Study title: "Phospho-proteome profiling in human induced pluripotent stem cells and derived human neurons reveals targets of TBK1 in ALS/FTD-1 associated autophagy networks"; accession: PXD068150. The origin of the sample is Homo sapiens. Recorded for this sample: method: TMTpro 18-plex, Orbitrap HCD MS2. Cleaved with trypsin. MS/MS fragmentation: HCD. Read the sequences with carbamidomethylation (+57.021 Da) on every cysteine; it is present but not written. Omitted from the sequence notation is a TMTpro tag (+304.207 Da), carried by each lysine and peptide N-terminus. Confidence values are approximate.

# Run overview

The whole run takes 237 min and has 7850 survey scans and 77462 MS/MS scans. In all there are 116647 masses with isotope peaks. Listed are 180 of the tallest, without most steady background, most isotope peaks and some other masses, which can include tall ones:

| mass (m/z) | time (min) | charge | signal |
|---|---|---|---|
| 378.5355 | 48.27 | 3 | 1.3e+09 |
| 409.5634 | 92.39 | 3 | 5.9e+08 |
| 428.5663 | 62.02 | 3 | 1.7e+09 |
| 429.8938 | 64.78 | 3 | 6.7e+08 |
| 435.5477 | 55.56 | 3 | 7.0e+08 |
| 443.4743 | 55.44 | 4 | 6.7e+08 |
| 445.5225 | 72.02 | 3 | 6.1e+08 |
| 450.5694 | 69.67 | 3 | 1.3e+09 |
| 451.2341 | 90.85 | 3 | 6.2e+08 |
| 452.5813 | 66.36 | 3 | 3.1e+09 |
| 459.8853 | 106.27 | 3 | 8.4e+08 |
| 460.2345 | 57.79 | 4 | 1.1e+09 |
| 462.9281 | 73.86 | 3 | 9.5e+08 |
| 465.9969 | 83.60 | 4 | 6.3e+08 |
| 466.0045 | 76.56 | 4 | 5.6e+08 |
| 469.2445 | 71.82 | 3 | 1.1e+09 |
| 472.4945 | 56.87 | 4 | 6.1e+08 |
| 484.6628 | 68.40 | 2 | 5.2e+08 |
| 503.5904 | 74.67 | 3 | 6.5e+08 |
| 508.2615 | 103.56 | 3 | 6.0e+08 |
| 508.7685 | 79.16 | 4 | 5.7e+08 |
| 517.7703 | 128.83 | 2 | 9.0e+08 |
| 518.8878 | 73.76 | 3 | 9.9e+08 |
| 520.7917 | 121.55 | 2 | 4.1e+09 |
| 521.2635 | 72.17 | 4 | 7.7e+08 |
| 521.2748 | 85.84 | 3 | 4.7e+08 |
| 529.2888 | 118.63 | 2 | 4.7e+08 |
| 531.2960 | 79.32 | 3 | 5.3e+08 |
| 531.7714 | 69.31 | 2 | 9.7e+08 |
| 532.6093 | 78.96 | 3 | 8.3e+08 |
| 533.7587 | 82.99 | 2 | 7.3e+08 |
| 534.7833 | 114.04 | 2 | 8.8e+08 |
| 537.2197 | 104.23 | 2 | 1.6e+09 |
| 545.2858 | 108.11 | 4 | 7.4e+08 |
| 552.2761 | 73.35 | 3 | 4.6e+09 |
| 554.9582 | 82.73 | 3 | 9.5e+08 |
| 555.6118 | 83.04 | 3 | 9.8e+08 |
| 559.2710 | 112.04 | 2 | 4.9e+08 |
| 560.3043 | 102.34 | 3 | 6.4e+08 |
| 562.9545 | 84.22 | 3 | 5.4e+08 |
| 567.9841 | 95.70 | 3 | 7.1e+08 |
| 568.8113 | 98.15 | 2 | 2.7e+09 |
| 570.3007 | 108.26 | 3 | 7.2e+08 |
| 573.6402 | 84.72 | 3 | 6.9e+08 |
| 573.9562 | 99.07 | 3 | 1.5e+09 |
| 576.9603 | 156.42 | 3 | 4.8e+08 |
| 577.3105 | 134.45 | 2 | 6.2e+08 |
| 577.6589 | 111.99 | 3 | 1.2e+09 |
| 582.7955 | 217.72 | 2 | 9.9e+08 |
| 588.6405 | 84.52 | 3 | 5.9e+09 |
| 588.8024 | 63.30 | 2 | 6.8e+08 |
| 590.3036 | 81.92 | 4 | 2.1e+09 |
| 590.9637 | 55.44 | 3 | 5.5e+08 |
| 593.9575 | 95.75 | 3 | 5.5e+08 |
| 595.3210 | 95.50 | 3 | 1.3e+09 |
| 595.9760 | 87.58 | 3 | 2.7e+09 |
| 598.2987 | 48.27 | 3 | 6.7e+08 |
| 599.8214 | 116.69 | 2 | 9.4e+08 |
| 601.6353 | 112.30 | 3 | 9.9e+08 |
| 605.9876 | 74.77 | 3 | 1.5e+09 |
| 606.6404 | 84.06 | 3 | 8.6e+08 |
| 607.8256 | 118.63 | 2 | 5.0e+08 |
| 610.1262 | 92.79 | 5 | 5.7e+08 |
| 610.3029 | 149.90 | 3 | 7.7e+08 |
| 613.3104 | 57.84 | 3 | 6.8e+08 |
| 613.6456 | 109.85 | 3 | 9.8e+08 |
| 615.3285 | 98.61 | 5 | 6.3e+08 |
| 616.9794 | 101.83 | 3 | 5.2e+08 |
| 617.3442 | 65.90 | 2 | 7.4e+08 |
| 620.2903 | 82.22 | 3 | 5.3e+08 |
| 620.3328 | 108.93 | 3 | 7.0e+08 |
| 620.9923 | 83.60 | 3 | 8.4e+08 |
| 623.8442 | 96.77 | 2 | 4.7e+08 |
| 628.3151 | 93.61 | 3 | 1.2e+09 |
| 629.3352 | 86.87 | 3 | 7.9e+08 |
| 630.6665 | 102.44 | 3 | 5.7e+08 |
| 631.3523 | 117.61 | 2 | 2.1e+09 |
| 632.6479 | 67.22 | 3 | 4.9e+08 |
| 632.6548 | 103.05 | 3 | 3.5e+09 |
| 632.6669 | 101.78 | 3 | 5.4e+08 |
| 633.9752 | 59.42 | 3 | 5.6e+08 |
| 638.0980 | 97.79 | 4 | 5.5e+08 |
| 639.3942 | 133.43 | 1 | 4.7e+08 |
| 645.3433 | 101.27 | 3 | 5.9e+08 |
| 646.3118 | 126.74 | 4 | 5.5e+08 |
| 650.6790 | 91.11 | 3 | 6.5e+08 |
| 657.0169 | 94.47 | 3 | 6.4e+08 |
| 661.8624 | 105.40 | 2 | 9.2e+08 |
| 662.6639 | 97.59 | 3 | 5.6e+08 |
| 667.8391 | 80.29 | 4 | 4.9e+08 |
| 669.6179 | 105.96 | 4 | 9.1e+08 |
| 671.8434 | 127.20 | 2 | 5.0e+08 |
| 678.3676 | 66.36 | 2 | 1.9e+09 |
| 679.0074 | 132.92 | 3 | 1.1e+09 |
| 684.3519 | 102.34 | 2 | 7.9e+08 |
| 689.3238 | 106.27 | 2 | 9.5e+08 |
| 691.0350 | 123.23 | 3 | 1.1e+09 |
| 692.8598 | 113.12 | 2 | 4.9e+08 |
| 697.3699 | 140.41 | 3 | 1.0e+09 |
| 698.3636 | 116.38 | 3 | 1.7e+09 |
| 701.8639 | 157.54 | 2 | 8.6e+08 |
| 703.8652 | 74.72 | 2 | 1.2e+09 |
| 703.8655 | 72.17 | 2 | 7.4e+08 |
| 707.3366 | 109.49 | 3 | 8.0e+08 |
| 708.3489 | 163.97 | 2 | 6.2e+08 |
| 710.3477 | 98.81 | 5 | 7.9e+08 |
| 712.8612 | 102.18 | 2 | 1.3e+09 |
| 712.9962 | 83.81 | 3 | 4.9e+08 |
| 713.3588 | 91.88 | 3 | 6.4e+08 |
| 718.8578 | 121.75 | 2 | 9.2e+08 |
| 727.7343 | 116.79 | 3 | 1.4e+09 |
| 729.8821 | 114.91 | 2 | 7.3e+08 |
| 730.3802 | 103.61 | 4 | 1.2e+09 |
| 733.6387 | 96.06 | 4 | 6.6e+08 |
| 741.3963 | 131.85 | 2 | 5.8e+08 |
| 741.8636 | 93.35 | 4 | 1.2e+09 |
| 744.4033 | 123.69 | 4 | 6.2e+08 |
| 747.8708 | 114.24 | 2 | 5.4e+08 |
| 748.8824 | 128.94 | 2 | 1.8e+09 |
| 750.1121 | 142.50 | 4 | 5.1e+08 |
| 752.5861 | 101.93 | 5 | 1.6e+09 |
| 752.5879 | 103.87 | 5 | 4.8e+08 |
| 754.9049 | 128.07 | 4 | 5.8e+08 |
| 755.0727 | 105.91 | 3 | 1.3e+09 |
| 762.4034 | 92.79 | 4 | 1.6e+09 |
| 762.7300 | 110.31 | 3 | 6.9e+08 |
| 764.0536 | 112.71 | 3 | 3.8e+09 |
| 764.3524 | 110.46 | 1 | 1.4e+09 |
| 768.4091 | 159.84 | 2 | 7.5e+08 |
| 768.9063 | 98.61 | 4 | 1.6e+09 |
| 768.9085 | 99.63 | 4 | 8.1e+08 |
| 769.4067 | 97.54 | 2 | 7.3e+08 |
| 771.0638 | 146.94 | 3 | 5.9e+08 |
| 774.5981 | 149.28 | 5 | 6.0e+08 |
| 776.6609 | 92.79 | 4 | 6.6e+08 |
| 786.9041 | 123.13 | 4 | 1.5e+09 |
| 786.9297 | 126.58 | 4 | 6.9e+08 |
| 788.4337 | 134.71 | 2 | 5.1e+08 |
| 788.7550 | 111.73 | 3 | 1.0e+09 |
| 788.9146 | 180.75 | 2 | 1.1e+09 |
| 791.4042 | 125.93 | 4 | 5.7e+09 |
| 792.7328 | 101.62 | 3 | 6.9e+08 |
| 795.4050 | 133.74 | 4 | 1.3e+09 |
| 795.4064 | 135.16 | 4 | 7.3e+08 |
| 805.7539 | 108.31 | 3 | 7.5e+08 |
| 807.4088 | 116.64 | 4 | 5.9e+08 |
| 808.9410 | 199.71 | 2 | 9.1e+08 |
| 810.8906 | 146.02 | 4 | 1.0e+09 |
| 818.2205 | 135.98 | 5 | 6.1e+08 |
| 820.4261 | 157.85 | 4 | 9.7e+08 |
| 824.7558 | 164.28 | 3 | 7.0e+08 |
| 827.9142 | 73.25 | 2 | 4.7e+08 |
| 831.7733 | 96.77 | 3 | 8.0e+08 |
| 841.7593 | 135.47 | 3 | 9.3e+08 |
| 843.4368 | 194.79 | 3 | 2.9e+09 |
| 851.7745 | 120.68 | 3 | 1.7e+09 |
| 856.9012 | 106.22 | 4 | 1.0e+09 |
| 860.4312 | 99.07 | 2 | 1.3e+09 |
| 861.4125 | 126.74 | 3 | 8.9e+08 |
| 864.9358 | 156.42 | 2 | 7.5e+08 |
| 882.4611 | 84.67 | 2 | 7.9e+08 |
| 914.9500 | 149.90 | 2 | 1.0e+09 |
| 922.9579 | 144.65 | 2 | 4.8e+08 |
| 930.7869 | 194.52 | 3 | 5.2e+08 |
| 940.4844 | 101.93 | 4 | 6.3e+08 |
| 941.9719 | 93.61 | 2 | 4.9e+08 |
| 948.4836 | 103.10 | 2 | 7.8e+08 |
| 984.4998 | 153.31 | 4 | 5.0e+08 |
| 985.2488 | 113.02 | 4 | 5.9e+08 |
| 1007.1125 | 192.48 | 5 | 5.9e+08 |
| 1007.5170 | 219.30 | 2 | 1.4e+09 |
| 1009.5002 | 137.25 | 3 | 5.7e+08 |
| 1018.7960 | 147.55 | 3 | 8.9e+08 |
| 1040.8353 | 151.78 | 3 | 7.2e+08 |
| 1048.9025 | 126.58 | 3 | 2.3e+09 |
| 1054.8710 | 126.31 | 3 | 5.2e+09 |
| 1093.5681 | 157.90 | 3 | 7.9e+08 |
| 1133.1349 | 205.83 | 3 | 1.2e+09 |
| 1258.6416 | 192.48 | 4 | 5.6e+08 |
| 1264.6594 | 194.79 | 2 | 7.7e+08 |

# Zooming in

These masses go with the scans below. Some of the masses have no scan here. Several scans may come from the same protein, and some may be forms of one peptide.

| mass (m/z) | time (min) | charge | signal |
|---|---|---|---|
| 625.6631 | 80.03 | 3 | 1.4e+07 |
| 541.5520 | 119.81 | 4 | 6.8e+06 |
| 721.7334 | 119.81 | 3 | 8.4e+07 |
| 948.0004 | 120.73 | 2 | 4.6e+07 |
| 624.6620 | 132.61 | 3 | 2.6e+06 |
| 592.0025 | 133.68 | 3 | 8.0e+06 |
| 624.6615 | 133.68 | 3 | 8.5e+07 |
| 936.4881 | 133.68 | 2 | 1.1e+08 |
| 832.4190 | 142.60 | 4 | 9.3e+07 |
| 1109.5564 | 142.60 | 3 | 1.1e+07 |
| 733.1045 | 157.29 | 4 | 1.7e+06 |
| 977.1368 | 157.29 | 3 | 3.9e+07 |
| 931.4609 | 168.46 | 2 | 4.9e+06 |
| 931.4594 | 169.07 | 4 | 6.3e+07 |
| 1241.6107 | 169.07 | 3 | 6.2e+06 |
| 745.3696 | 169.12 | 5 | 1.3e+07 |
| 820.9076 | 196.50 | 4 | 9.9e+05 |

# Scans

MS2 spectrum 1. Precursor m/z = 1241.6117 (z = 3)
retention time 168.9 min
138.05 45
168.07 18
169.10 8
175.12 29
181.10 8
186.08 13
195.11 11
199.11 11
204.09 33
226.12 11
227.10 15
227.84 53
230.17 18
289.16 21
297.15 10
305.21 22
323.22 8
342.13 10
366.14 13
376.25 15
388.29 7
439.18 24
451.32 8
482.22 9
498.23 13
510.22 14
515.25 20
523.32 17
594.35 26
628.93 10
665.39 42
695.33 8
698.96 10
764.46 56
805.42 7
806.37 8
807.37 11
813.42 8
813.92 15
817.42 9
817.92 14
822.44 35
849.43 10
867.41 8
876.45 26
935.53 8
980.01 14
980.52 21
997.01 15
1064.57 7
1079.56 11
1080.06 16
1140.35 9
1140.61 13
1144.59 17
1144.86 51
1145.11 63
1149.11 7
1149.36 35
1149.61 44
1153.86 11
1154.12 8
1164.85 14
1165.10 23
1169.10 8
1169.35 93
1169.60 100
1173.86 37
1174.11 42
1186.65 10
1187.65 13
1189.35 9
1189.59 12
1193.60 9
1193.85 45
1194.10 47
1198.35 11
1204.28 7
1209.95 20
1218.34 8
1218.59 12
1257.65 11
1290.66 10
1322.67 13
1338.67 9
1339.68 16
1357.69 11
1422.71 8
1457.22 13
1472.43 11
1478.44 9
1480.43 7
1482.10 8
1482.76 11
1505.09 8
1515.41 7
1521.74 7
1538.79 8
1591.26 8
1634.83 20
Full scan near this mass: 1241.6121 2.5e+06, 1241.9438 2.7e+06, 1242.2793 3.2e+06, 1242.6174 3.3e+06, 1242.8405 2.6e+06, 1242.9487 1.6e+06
Labelled peaks: 175.12: y1 +R, 876.45: y7, 376.25: b1 +A, 523.32: b2 +F, 594.35: b3 +A, 665.39: b4 +A, 764.46: b5 +V, 1186.65: b9, 1338.67: y13-H3PO4, 817.42: y16-H3PO4^2, 305.21: cleaved tag, 817.92: y16-H3PO4^2 iso1, 1187.65: b9 iso1
Best candidate: AFAAVPTSHPPEDAPAQPPTPGPAAS(+79.97)PEQLSFR
Estimated confidence: 45%
Alternative assignments: AFAAVPTS(+79.97)HPPEDAPAQPPTPGPAASPEQLSFR - 25%; AFAAVPT(+79.97)SHPPEDAPAQPPTPGPAASPEQLSFR - 15%

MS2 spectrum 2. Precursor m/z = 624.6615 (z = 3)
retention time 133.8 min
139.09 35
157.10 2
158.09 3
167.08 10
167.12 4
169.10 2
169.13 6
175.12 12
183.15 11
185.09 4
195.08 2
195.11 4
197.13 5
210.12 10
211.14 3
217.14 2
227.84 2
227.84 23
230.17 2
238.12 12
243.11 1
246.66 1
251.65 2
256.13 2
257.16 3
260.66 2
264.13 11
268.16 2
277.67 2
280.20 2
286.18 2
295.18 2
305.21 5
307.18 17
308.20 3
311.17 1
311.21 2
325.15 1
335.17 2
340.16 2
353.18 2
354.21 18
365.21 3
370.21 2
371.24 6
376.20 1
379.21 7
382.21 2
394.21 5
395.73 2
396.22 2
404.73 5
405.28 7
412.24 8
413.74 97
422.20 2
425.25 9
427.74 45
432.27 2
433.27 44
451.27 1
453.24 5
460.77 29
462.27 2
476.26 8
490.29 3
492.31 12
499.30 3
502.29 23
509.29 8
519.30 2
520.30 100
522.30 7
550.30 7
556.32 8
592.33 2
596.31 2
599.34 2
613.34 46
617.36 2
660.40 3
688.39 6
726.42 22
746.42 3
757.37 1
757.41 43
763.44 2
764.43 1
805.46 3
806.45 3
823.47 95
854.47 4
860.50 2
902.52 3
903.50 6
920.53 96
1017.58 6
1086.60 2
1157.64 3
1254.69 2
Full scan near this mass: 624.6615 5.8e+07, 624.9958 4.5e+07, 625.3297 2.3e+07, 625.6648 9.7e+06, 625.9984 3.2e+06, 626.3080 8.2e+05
Labelled peaks: 175.12: y1 +R, 371.24: y3 +PV, 499.30: y5 +GA, 556.32: y6 +G, 613.34: y7 +G, 307.18: y7^2, 726.42: y8 +L, 823.47: y9 +P, 412.24: y9^2, 920.53: y10 +P, 460.77: y10^2, 1017.58: y11 +P, 509.29: y11^2, 433.27: b1 +Q, 520.30: b2 +S, 617.36: b3 +P, 688.39: b4 +A, 158.09: y1-NH3, 257.16: y2-NH3, 354.21: y3-NH3, 425.25: y4-NH3, 596.31: y7-NH3, 806.45: y9-NH3, 903.50: y10-NH3, 1086.60: y12-H3PO4, 1157.64: y13-H3PO4, 1254.69: y14-H3PO4, 502.29: b2-H2O, 599.34: b3-H2O, 757.41: b5-H3PO4, 854.47: b6-H3PO4, 405.28: a1, 492.31: a2, 660.40: a4, 157.10: SP-CO internal, 167.08: SP-H2O internal, 167.12: PP-CO internal, 169.10: PA internal, 169.13: PV-CO internal, 183.15: PL-CO internal, 185.09: SP internal, 195.11: PP internal, 197.13: PV internal, 211.14: PL internal, 238.12: SPA-H2O internal, 243.11: GGGA internal, 256.13: SPA internal, 268.16: PLG internal, 308.20: PPL internal, 365.21: PPLG internal, 382.21: PLGGG internal, 453.24: PLGGGA internal, 462.27: PPPLG internal, 305.21: cleaved tag
Best candidate: QSPAS(+79.97)PPPLGGGAPVR
Estimated confidence: 99%

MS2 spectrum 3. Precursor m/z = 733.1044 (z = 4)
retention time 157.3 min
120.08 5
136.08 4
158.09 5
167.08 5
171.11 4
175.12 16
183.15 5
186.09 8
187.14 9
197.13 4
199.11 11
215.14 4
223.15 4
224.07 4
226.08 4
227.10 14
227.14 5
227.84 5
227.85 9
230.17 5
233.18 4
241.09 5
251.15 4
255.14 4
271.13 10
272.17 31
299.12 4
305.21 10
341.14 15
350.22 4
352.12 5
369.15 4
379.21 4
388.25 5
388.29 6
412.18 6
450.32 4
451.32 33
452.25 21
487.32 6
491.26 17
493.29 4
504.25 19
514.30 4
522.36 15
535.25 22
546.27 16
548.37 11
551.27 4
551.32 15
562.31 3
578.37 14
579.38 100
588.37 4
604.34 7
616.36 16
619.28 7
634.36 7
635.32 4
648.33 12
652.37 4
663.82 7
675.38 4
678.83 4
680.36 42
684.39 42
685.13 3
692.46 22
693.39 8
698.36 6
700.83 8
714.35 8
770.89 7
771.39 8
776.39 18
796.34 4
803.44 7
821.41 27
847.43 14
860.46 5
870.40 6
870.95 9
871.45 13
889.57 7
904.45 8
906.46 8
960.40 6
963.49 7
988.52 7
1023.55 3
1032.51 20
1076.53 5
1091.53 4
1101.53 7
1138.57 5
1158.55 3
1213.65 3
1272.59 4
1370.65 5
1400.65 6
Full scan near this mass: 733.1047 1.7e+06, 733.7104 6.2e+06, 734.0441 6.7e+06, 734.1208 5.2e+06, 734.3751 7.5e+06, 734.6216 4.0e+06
Labelled peaks: 175.12: y1 +R, 272.17: y2 +P, 870.40: y14^2, 452.25: b1 +M(+15.99), 551.32: b2 +V, 680.36: b3 +E, 906.46: b5 +PE, 1091.53: b7 +NA, 158.09: y1-NH3, 255.14: y2-NH3, 504.25: y4-H3PO4, 619.28: y5-H3PO4, 960.40: y8-H3PO4, 663.82: y11-H3PO4^2, 714.35: y12-H3PO4^2, 770.89: y13-H3PO4^2, 821.41: y14-H3PO4^2, 870.95: y15-H3PO4^2, 963.49: y17-H3PO4^2, 1076.53: y19-H3PO4^2, 487.32: b2-CH4SO, 616.36: b3-CH4SO, 652.37: a3, 341.14: PEN internal, 412.18: PENA internal, 136.08: imm. Y, 305.21: cleaved tag, 771.39: y13-H3PO4^2 iso1, 871.45: y15-H3PO4^2 iso1
Best candidate: M(+15.99)VEPENAVTITPLRPEDDYS(+79.97)PR
Estimated confidence: 99%

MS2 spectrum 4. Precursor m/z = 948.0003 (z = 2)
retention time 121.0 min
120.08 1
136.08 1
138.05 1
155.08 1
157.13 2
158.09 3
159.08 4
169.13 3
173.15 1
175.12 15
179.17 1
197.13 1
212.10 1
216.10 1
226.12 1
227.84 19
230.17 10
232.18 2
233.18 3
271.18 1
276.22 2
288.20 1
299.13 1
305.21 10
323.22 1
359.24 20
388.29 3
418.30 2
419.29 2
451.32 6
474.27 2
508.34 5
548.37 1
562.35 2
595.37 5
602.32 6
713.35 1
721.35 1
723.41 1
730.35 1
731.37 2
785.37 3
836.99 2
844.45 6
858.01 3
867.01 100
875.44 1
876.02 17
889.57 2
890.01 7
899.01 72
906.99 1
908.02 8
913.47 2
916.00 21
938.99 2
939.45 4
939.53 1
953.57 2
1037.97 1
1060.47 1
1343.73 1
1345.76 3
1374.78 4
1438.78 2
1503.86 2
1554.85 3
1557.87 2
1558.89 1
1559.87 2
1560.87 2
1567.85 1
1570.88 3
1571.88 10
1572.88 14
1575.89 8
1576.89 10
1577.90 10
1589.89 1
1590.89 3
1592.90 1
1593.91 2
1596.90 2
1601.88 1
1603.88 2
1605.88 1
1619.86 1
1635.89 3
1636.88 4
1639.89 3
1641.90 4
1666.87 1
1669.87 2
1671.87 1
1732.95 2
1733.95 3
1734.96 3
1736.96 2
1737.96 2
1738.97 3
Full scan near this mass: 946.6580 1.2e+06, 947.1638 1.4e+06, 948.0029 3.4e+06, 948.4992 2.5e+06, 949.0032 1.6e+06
Labelled peaks: 175.12: y1 +R, 288.20: y2 +L, 359.24: y3 +A, 474.27: y4 +D, 602.32: y5 +Q, 731.37: y6 +E, 844.45: y7 +L, 158.09: y1-NH3, 271.18: y2-NH3, 713.35: y6-H2O, 913.47: y8-H3PO4, 1345.76: y9-H3PO4, 953.57: b3-H3PO4, 1438.78: b7-H3PO4, 899.01: prec-H3PO4^2, 916.00: prec-CH4SO^2, 938.99: prec-H2O^2, 305.21: cleaved tag
Best candidate: M(+15.99)KS(+79.97)LEQDALR
Estimated confidence: 99%

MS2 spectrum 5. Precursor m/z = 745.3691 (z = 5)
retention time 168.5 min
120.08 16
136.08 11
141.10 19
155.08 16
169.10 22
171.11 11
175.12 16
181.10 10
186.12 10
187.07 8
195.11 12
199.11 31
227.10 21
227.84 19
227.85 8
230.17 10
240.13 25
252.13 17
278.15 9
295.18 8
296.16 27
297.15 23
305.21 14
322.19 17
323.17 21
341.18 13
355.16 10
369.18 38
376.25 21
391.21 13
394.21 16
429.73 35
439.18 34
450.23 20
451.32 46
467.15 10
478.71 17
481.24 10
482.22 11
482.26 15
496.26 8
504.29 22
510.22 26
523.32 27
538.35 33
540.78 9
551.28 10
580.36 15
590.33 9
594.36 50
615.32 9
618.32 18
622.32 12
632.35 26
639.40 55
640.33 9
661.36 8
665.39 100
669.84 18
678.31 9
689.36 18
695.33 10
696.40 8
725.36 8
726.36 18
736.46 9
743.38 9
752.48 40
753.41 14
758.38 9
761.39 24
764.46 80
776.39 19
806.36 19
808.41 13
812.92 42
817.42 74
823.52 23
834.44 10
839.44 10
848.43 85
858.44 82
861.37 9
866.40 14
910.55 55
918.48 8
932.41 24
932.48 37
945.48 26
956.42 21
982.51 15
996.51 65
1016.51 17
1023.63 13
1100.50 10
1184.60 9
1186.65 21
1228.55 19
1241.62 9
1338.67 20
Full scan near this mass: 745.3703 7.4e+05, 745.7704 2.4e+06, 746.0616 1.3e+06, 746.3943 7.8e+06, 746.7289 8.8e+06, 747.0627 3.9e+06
Labelled peaks: 175.12: y1 +R, 322.19: y2 +F, 956.42: y7, 478.71: y7^2, 866.40: y16^2, 376.25: b1 +A, 523.32: b2 +F, 594.36: b3 +A, 665.39: b4 +A, 764.46: b5 +V, 1186.65: b9, 812.92: b13^2, 848.43: b14^2 +A, 932.48: b16^2 +PA, 996.51: b17^2 +Q, 391.21: y3-H3PO4, 504.29: y4-H3PO4, 632.35: y5-H3PO4, 761.39: y6-H3PO4, 858.44: y7-H3PO4, 429.73: y7-H3PO4^2, 945.48: y8-H3PO4, 1016.51: y9-H3PO4, 1184.60: y11-H3PO4, 1241.62: y12-H3PO4, 1338.67: y13-H3PO4, 669.84: y13-H3PO4^2, 817.42: y16-H3PO4^2, 736.46: a5, 141.10: AP-CO internal, 155.08: PG internal, 169.10: AP internal, 171.11: AV internal, 181.10: PT-H2O internal, 187.07: DA internal, 195.11: PP internal, 199.11: PT internal, 227.10: PE internal, 240.13: APA internal, 252.13: PGP internal, 278.15: PPT-H2O internal, 296.16: PPT internal, 297.15: PAQ internal, 323.17: QPP internal, 355.16: PEQ internal, 394.21: PAQP internal, 439.18: PPED internal, 450.23: PPTPG internal, 481.24: PGPAAS internal, 510.22: PPEDA internal, 120.08: imm. F, 305.21: cleaved tag
Best candidate: AFAAVPTSHPPEDAPAQPPTPGPAASPEQLS(+79.97)FR
Estimated confidence: 99%

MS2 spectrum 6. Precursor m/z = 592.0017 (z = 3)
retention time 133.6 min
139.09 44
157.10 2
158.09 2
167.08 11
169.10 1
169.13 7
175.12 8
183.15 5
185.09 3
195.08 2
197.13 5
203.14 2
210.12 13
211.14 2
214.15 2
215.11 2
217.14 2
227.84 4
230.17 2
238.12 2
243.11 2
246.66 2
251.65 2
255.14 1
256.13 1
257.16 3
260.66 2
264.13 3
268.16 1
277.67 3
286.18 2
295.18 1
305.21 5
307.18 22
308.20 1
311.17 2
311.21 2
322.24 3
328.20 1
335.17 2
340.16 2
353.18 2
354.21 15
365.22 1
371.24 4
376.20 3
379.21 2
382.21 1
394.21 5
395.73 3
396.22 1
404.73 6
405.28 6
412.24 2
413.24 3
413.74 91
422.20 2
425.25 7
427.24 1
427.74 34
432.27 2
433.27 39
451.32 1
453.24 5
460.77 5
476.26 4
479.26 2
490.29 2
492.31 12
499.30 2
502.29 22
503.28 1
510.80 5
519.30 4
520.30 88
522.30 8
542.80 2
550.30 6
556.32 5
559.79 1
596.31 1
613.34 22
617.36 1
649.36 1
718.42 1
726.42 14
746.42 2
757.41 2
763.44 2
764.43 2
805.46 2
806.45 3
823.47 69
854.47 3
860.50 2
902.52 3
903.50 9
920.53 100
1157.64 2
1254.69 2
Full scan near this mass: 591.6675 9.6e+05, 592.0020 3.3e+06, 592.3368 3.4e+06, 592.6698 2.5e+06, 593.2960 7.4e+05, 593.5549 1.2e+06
Against scan 2, the neutral mass is about 97.98 Da lighter. Recurring here: that scan's y6, y7, y7^2, y8, y9, y9^2, y10 and y10^2.
Labelled peaks: 175.12: y1 +R, 371.24: y3 +PV, 499.30: y5 +GA, 556.32: y6 +G, 613.34: y7 +G, 307.18: y7^2, 726.42: y8 +L, 823.47: y9 +P, 412.24: y9^2, 920.53: y10 +P, 460.77: y10^2, 1157.64: y13 +AS(-18.01)P, 1254.69: y14 +P, 433.27: b1 +Q, 520.30: b2 +S, 617.36: b3 +P, 757.41: b5 +AS(-18.01), 854.47: b6 +P, 158.09: y1-NH3, 257.16: y2-NH3, 354.21: y3-NH3, 425.25: y4-NH3, 596.31: y7-NH3, 806.45: y9-NH3, 903.50: y10-NH3, 502.29: b2-H2O, 503.28: b2-NH3, 405.28: a1, 492.31: a2, 139.09: S(-18.01)P-CO internal, 157.10: SP-CO internal, 167.08: S(-18.01)P internal, 169.10: PA internal, 169.13: PV-CO internal, 183.15: PL-CO internal, 185.09: SP internal, 197.13: PV internal, 211.14: PL internal, 238.12: PAS(-18.01) internal, 243.11: GGGA internal, 256.13: SPA internal, 264.13: S(-18.01)PP internal, 268.16: PLG internal, 308.20: PPL internal, 335.17: PAS(-18.01)P internal, 365.22: PPLG internal, 382.21: PLGGG internal, 453.24: PLGGGA internal, 479.26: PPLGGG internal, 305.21: cleaved tag
Best candidate: QSPAS(-18.01)PPPLGGGAPVR
Estimated confidence: 85%

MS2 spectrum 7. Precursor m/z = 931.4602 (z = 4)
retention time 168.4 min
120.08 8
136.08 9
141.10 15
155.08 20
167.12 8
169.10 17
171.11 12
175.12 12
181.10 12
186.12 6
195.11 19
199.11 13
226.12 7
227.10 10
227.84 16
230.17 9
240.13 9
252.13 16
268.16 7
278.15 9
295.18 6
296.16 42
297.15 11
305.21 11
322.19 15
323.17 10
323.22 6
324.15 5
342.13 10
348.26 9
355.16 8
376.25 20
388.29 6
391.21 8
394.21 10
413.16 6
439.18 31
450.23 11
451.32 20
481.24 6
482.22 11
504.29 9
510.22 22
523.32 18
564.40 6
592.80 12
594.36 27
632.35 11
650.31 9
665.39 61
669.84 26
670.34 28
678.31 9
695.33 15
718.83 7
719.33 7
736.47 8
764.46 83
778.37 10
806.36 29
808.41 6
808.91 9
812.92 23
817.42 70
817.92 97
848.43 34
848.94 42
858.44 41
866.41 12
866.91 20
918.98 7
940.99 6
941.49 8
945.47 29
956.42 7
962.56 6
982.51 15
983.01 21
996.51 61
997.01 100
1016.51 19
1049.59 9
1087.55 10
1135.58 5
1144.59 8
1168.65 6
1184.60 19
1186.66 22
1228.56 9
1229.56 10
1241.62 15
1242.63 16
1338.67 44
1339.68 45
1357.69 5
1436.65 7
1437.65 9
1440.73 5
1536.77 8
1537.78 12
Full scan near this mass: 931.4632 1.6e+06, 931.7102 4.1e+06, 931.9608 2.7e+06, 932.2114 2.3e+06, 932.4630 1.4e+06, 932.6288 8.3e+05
The same neutral mass as scan 5, at another charge and at about the same time. Recurring here: scan 5's b9, b13^2, b14^2, b17^2, y1, y2, y7 and y16^2.
Labelled peaks: 175.12: y1 +R, 322.19: y2 +F, 956.42: y7, 1436.65: y13, 718.83: y13^2, 866.41: y16^2 +PPT, 376.25: b1 +A, 523.32: b2 +F, 594.36: b3 +A, 665.39: b4 +A, 764.46: b5 +V, 962.56: b7 +PT, 1049.59: b8 +S, 1186.66: b9 +H, 812.92: b13^2, 848.43: b14^2 +A, 996.51: b17^2 +PAQ, 391.21: y3-H3PO4, 504.29: y4-H3PO4, 632.35: y5-H3PO4, 858.44: y7-H3PO4, 945.47: y8-H3PO4, 1016.51: y9-H3PO4, 1087.55: y10-H3PO4, 1184.60: y11-H3PO4, 592.80: y11-H3PO4^2, 1241.62: y12-H3PO4, 1338.67: y13-H3PO4, 669.84: y13-H3PO4^2, 1536.77: y15-H3PO4, 817.42: y16-H3PO4^2, 1168.65: b9-H2O, 1135.58: b20-NH3^2, 348.26: a1, 736.47: a5, 141.10: AP-CO internal, 155.08: PG internal, 167.12: PP-CO internal, 169.10: AP internal, 171.11: AV internal, 181.10: PT-H2O internal, 195.11: PP internal, 199.11: PT internal, 226.12: QP internal, 227.10: PE internal, 240.13: APA internal, 252.13: PGP internal, 268.16: AVP internal, 278.15: PPT-H2O internal, 296.16: PPT internal, 297.15: PAQ internal, 323.17: QPP internal, 324.15: PPE internal, 342.13: PED internal, 355.16: PEQ internal, 394.21: PAQP internal, 413.16: PEDA internal, 439.18: PPED internal, 450.23: PPTPG internal, 481.24: PGPAAS internal, 510.22: PPEDA internal, 120.08: imm. F, 305.21: cleaved tag, 670.34: y13-H3PO4^2 iso1, 719.33: y13^2 iso1, 817.92: y16-H3PO4^2 iso1, 848.94: b14^2 iso1, 866.91: y16^2 iso1, 997.01: b17^2 iso1, 1242.63: y12-H3PO4 iso1, 1339.68: y13-H3PO4 iso1, 1437.65: y13 iso1, 1537.78: y15-H3PO4 iso1
Best candidate: AFAAVPTSHPPEDAPAQPPTPGPAASPEQLS(+79.97)FR
Estimated confidence: 99%

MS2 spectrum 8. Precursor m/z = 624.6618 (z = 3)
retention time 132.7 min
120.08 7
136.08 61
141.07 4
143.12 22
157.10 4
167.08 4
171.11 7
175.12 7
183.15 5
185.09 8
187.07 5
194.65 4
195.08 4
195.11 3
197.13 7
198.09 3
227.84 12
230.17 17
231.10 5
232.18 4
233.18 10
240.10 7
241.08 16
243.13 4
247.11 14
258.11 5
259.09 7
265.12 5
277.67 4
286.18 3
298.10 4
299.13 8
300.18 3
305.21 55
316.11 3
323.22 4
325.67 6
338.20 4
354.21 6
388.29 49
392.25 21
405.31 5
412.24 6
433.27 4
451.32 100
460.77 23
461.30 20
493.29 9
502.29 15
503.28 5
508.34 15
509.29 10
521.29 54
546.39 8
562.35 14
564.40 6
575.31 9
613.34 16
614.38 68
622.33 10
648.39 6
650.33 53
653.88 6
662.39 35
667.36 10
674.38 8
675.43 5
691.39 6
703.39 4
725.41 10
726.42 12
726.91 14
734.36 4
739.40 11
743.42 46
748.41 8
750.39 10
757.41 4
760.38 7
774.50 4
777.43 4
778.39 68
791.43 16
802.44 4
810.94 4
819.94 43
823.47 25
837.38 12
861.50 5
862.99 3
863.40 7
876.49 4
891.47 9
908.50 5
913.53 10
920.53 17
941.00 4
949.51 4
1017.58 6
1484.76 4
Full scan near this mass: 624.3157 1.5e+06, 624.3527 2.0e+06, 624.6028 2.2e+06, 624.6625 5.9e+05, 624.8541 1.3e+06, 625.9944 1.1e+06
The same precursor as scan 2. A modification may sit on another residue here, which would move the fragments between the two sites. The peaks in common include scan 2's y7, y8, y9, y9^2, y10, y10^2, y11 and y11^2.
Labelled peaks: 175.12: y1 +R, 613.34: y7, 726.42: y8 +L, 823.47: y9 +P, 412.24: y9^2, 920.53: y10 +P, 460.77: y10^2, 1017.58: y11 +P, 509.29: y11^2, 433.27: b1 +Q, 354.21: y3-NH3, 502.29: b2-H3PO4, 757.41: b5-H3PO4, 837.38: b5-H2O, 305.21: cleaved tag
Best candidate: QS(+79.97)PASPPPLGGGAPVR
Estimated confidence: 85%
Alternative assignments: QSPAS(+79.97)PPPLGGGAPVR - 5%
Further peaks fit a co-eluting peptide: SEEQLKEEGIEYK (4+), giving 451.32: y1, 521.29: b2, 614.38: y2, 650.33: b3, 743.42: y3, 778.39: b4, 891.47: b5, 913.53: y5

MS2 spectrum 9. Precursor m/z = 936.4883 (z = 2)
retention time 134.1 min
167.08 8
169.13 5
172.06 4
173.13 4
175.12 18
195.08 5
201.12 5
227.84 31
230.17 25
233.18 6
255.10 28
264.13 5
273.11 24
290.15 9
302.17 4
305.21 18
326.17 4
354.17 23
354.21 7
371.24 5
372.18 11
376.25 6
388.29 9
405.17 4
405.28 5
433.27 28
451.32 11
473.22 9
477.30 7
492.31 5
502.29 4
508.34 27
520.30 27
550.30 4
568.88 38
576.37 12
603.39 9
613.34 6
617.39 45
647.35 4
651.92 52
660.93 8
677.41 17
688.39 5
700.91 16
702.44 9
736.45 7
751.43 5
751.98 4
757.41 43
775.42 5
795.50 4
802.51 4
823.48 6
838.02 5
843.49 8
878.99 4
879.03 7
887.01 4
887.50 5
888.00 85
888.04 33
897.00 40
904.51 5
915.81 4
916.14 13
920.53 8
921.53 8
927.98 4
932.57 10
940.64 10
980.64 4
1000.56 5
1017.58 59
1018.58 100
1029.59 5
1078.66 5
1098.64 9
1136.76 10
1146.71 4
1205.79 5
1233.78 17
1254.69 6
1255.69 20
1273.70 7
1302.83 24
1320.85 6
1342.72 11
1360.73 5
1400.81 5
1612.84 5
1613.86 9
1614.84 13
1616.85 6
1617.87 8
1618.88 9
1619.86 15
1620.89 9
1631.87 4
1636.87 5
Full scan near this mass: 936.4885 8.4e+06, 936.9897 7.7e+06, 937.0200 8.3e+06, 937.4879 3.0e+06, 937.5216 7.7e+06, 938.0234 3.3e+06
Same neutral mass as scan 2, in a different charge state and at about the same time. Recurring here: that scan's b2, b4, y1, y3, y7, y9, y10 and y11.
Labelled peaks: 175.12: y1 +R, 371.24: y3 +PV, 613.34: y7, 823.48: y9 +PL, 920.53: y10 +P, 1017.58: y11 +P, 433.27: b1 +Q, 520.30: b2 +S, 688.39: b4 +PA, 354.21: y3-NH3, 1000.56: y11-NH3, 1254.69: y14-H3PO4, 502.29: b2-H2O, 757.41: b5-H3PO4, 405.28: a1, 492.31: a2, 887.50: prec-H3PO4^2, 305.21: cleaved tag, 921.53: y10 iso1
Best candidate: QSPAS(+79.97)PPPLGGGAPVR
Estimated confidence: 99%

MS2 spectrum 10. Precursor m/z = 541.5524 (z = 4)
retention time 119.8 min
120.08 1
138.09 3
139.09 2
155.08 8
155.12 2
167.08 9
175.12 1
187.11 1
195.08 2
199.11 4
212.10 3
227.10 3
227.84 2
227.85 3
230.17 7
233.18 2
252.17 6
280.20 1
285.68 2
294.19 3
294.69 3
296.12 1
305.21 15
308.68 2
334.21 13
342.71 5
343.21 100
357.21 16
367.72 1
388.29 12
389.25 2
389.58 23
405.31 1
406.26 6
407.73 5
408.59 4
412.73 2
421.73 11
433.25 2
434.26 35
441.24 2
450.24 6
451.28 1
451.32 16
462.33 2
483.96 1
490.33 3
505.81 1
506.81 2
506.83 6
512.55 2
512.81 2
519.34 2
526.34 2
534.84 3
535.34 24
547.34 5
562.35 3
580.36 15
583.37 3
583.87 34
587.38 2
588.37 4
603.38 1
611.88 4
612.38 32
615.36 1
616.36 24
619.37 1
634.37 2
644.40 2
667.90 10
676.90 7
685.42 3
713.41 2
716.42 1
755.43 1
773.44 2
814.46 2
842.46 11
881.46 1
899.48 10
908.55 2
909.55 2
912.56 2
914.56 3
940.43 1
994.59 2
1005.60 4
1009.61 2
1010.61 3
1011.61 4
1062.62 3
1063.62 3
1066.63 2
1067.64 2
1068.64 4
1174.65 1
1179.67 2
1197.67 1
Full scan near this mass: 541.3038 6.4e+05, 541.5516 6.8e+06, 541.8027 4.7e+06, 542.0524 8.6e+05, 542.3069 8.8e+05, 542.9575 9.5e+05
Labelled peaks: 451.32: y1 +K, 580.36: y2 +E, 506.83: y3^2 +K, 535.34: y4^2 +G, 583.87: y5^2 +P, 389.58: y5^3, 612.38: y6^2 +G, 408.59: y6^3, 676.90: y7^2 +E, 483.96: y8^3 +P, 434.26: b1 +E, 547.34: b2 +L, 940.43: b5 +S(+79.97)PE, 562.35: y2-H2O, 526.34: y4-H2O^2, 603.38: y6-H2O^2, 667.90: y7-H2O^2, 716.42: y8-H2O^2, 616.36: b3-H3PO4, 713.41: b4-H3PO4, 842.46: b5-H3PO4, 899.48: b6-H3PO4, 406.26: a1, 519.34: a2, 155.08: GP internal, 199.11: PE-CO internal, 212.10: GPG internal, 227.10: PE internal, 462.33: GK-CO internal, 490.33: GK internal, 587.38: PGK internal, 619.37: GKE internal, 644.40: GPGK internal, 305.21: cleaved tag
Best candidate: ELS(+79.97)PEGPGKEK
Estimated confidence: 99%

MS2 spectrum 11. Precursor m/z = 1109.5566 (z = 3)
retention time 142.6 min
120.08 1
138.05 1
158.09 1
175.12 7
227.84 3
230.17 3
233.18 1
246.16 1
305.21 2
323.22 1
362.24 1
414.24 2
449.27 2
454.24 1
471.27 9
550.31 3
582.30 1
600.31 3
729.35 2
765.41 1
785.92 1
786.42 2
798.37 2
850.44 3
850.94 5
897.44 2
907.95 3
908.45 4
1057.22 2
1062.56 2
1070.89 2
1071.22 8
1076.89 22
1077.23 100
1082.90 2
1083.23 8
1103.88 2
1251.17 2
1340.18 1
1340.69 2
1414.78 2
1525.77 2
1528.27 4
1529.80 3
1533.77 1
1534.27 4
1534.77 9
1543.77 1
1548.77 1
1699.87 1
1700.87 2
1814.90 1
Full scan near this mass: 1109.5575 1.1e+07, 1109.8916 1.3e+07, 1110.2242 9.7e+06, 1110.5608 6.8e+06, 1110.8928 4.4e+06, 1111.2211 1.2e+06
Labelled peaks: 175.12: y1 +R, 246.16: y2 +A, 414.24: y4 +PA, 471.27: y5 +G, 600.31: y6 +E, 729.35: y7 +E, 362.24: b1 +G, 449.27: b2 +S, 550.31: b3 +T, 1414.78: b8, 1529.80: b9 +D, 765.41: b9^2, 158.09: y1-NH3, 454.24: y5-NH3, 582.30: y6-H2O, 798.37: y8-H3PO4, 897.44: y9-H3PO4, 785.92: y15-H3PO4^2, 1699.87: y16-H3PO4, 850.44: y16-H3PO4^2, 1814.90: y17-H3PO4, 907.95: y17-H3PO4^2, 1340.18: y22-H3PO4^2, 1076.89: prec-H3PO4^3, 1103.88: prec-NH3^3, 120.08: imm. F, 305.21: cleaved tag, 786.42: y15-H3PO4^2 iso1, 850.94: y16-H3PO4^2 iso1, 908.45: y17-H3PO4^2 iso1, 1340.69: y22-H3PO4^2 iso1, 1700.87: y16-H3PO4 iso1
Best candidate: GSTPYKGDDEGIFISRVS(+79.97)EEGPAAR
Estimated confidence: 95%

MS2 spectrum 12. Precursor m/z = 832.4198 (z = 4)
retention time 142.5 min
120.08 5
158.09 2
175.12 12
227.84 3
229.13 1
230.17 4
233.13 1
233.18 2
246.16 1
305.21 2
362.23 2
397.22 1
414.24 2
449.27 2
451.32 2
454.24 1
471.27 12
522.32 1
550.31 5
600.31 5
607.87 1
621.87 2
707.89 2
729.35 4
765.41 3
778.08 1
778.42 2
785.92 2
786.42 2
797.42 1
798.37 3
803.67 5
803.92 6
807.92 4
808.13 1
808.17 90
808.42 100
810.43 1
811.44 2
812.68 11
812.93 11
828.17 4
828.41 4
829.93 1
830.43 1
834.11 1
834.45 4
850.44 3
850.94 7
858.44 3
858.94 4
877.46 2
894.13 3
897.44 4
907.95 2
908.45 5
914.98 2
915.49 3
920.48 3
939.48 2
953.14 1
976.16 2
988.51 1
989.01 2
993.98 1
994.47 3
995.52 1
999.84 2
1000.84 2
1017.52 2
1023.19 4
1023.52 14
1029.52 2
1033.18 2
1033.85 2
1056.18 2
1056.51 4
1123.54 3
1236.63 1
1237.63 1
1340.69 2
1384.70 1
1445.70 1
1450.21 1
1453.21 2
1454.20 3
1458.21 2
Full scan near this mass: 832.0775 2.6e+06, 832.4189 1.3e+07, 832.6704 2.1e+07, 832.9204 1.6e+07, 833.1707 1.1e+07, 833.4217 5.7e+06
Same neutral mass as scan 11, at another charge and at about the same time. Recurring here: that scan's b3, b9^2, y1, y2, y4, y5, y6 and y7.
Labelled peaks: 175.12: y1 +R, 246.16: y2 +A, 414.24: y4 +PA, 471.27: y5 +G, 600.31: y6 +E, 729.35: y7 +E, 362.23: b1 +G, 449.27: b2 +S, 550.31: b3 +T, 810.43: b5 +PY, 621.87: b6^2 +K, 707.89: b8^2 +GD, 765.41: b9^2 +D, 829.93: b10^2 +E, 858.44: b11^2 +G, 914.98: b12^2 +I, 988.51: b13^2 +F, 778.08: b16^3 +ISR, 158.09: y1-NH3, 229.13: y2-NH3, 397.22: y4-NH3, 454.24: y5-NH3, 798.37: y8-H3PO4, 897.44: y9-H3PO4, 785.92: y15-H3PO4^2, 850.44: y16-H3PO4^2, 907.95: y17-H3PO4^2, 993.98: y19-H3PO4^2, 522.32: a3, 807.92: prec-H3PO4^4, 828.17: prec-NH3^4, 120.08: imm. F, 305.21: cleaved tag, 778.42: b16^3 iso1, 786.42: y15-H3PO4^2 iso1, 828.41: prec-NH3^4 iso1, 830.43: b10^2 iso1, 850.94: y16-H3PO4^2 iso1, 858.94: b11^2 iso1, 908.45: y17-H3PO4^2 iso1, 915.49: b12^2 iso1, 989.01: b13^2 iso1, 994.47: y19-H3PO4^2 iso1
Best candidate: GSTPYKGDDEGIFISRVS(+79.97)EEGPAAR
Estimated confidence: 90%
Alternative assignments: GSTPYKGDDEGIFIS(+79.97)RVSEEGPAAR - 5%

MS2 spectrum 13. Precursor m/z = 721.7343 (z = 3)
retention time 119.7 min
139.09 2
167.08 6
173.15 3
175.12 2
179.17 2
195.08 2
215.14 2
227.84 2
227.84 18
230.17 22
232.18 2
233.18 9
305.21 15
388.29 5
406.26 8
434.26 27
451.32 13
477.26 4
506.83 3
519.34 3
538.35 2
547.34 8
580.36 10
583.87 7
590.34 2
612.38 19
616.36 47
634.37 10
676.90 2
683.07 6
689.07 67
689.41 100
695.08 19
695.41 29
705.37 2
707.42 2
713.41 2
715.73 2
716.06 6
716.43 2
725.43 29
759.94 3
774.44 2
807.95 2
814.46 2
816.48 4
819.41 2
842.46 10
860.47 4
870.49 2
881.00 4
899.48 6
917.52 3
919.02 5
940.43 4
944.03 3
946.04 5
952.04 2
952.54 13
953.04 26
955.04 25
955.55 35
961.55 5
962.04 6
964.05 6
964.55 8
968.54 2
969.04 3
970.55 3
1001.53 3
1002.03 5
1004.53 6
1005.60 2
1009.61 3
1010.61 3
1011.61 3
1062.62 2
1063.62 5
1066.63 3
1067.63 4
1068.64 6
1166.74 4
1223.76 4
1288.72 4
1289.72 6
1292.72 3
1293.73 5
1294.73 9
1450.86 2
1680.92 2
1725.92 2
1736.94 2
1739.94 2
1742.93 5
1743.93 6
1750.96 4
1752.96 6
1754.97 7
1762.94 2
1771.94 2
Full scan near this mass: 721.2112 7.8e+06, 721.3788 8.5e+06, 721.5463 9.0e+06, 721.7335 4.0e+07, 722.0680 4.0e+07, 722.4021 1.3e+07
The same neutral mass as scan 10, in a different charge state and at about the same time. Shared peaks include that scan's b2, b5, y1, y2, y3^2, y5^2, y6^2 and y7^2.
Labelled peaks: 451.32: y1 +K, 580.36: y2 +E, 506.83: y3^2 +K, 1166.74: y5 +PG, 583.87: y5^2, 1223.76: y6 +G, 612.38: y6^2, 676.90: y7^2 +E, 725.43: y8^2 +P, 434.26: b1 +E, 547.34: b2 +L, 940.43: b5 +S(+79.97)PE, 716.43: y8-H2O^2, 759.94: y9-H3PO4^2, 816.48: y10-H3PO4^2, 616.36: b3-H3PO4, 713.41: b4-H3PO4, 842.46: b5-H3PO4, 899.48: b6-H3PO4, 807.95: b10-H3PO4^2, 406.26: a1, 519.34: a2, 689.07: prec-H3PO4^3, 715.73: prec-H2O^3, 716.06: prec-NH3^3, 870.49: PEGPGK internal, 305.21: cleaved tag, 689.41: prec-H3PO4^3 iso1
Best candidate: ELS(+79.97)PEGPGKEK
Estimated confidence: 99%

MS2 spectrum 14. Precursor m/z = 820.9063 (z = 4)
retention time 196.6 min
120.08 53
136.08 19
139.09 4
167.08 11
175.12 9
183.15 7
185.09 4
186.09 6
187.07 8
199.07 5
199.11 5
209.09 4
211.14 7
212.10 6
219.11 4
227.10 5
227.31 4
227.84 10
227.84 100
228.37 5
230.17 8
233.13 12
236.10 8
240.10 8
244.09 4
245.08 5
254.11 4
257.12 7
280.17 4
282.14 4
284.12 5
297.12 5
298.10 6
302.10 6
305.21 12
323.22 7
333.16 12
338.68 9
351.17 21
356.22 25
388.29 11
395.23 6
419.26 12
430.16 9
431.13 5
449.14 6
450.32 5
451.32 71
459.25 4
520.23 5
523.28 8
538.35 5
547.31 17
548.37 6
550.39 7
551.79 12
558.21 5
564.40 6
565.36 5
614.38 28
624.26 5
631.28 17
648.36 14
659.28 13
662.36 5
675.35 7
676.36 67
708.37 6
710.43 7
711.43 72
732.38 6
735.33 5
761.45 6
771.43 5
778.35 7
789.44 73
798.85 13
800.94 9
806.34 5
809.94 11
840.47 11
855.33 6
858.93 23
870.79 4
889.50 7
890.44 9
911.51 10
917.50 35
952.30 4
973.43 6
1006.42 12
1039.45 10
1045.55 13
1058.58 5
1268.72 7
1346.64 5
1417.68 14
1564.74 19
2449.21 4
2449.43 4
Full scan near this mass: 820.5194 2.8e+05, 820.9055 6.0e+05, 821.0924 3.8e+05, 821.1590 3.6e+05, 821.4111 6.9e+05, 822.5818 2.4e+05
Labelled peaks: 451.32: y1 +K, 614.38: y2 +Y, 711.43: y3 +P, 356.22: y3^2, 840.47: y4 +E, 911.51: y5 +A, 1058.58: y6 +F, 1268.72: y8 +PL, 858.93: y12^2, 419.26: b1 +N, 547.31: b2 +Q, 676.36: b3 +E, 789.44: b4 +I, 917.50: b5 +Q, 1045.55: b6 +Q, 1346.64: b9 +GED, 1417.68: b10 +A, 1564.74: b11 +F, 809.94: y12-H3PO4^2, 771.43: b4-H2O, 648.36: a3, 761.45: a4, 889.50: a5, 167.08: PS-H2O internal, 183.15: PL-CO internal, 185.09: PS internal, 186.09: QG internal, 187.07: GE internal, 199.11: EP-CO internal, 209.09: EP-H2O internal, 211.14: PL internal, 219.11: AF internal, 227.10: EP internal, 245.08: ED internal, 257.12: QQ internal, 282.14: PPS internal, 302.10: GED internal, 430.16: QGED internal, 449.14: PPSS(+79.97) internal, 659.28: PPSS(+79.97)PL internal, 120.08: imm. F, 136.08: imm. Y, 305.21: cleaved tag
Best candidate: NQEIQQGEDAFPPSS(+79.97)PLFAEPYK
Estimated confidence: 75%
Alternative assignments: NQEIQQGEDAFPPS(+79.97)SPLFAEPYK - 20%

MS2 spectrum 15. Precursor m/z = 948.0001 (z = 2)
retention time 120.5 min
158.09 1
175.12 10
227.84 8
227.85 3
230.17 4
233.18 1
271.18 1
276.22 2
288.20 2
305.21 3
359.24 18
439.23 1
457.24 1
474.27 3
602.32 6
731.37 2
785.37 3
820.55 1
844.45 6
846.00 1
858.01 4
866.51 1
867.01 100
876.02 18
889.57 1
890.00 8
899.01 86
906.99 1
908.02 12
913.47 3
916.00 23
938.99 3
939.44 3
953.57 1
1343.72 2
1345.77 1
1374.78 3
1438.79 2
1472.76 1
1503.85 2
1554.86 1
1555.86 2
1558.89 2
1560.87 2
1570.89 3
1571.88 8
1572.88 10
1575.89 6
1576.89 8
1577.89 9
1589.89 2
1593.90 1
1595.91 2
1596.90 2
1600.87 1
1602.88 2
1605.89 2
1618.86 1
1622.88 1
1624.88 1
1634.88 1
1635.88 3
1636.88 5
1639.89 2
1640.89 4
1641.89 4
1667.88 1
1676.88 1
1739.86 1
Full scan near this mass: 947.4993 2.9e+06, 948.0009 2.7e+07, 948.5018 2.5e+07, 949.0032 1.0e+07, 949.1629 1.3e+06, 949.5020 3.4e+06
Same precursor as scan 4. Recurring here: scan 4's y1, y2, y3, y4, y5, y6 and y7.
Labelled peaks: 175.12: y1 +R, 288.20: y2 +L, 359.24: y3 +A, 474.27: y4 +D, 602.32: y5 +Q, 731.37: y6 +E, 844.45: y7 +L, 158.09: y1-NH3, 271.18: y2-NH3, 457.24: y4-NH3, 913.47: y8-H3PO4, 1345.77: y9-H3PO4, 820.55: b2-CH4SO, 953.57: b3-H3PO4, 1438.79: b7-H3PO4, 1472.76: b7-CH4SO, 899.01: prec-H3PO4^2, 916.00: prec-CH4SO^2, 938.99: prec-H2O^2, 305.21: cleaved tag
Best candidate: M(+15.99)KS(+79.97)LEQDALR
Estimated confidence: 99%

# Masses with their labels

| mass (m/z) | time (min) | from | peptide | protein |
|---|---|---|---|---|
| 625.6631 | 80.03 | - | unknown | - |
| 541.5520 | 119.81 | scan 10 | ELS(+79.97)PEGPGKEK | SCRIB |
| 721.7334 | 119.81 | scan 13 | ELS(+79.97)PEGPGKEK | SCRIB |
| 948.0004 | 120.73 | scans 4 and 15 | M(+15.99)KS(+79.97)LEQDALR | SCRIB |
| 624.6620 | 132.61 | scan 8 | QS(+79.97)PASPPPLGGGAPVR (site uncertain) | SCRIB |
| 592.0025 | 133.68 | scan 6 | QSPAS(-18.01)PPPLGGGAPVR | SCRIB |
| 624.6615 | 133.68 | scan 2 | QSPAS(+79.97)PPPLGGGAPVR | SCRIB |
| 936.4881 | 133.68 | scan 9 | QSPAS(+79.97)PPPLGGGAPVR | SCRIB |
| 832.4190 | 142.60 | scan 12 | GSTPYKGDDEGIFISRVS(+79.97)EEGPAAR (site uncertain) | SCRIB |
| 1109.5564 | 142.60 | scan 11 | GSTPYKGDDEGIFISRVS(+79.97)EEGPAAR | SCRIB |
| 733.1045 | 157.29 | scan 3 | M(+15.99)VEPENAVTITPLRPEDDYS(+79.97)PR | SCRIB |
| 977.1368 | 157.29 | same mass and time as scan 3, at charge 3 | M(+15.99)VEPENAVTITPLRPEDDYS(+79.97)PR | SCRIB |
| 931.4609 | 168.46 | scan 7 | AFAAVPTSHPPEDAPAQPPTPGPAASPEQLS(+79.97)FR | SCRIB |
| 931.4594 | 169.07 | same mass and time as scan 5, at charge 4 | AFAAVPTSHPPEDAPAQPPTPGPAASPEQLS(+79.97)FR | SCRIB |
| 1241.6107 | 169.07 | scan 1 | AFAAVPTSHPPEDAPAQPPTPGPAAS(+79.97)PEQLSFR (site uncertain) | SCRIB |
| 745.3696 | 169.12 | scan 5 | AFAAVPTSHPPEDAPAQPPTPGPAASPEQLS(+79.97)FR | SCRIB |
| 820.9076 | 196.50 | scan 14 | NQEIQQGEDAFPPSS(+79.97)PLFAEPYK (site uncertain) | AFF4 |

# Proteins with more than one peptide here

- Scans 1, 2, 3, 4, 5, 6, 7, 8, 9, 10, 11, 12, 13 and 15: 6 peptides of Protein scribble homolog (SCRIB, Q14160). These scans cover residues 747-771, 816-837, 1230-1240, 1323-1355, 1444-1459 and 1506-1515 of its 1655 residues.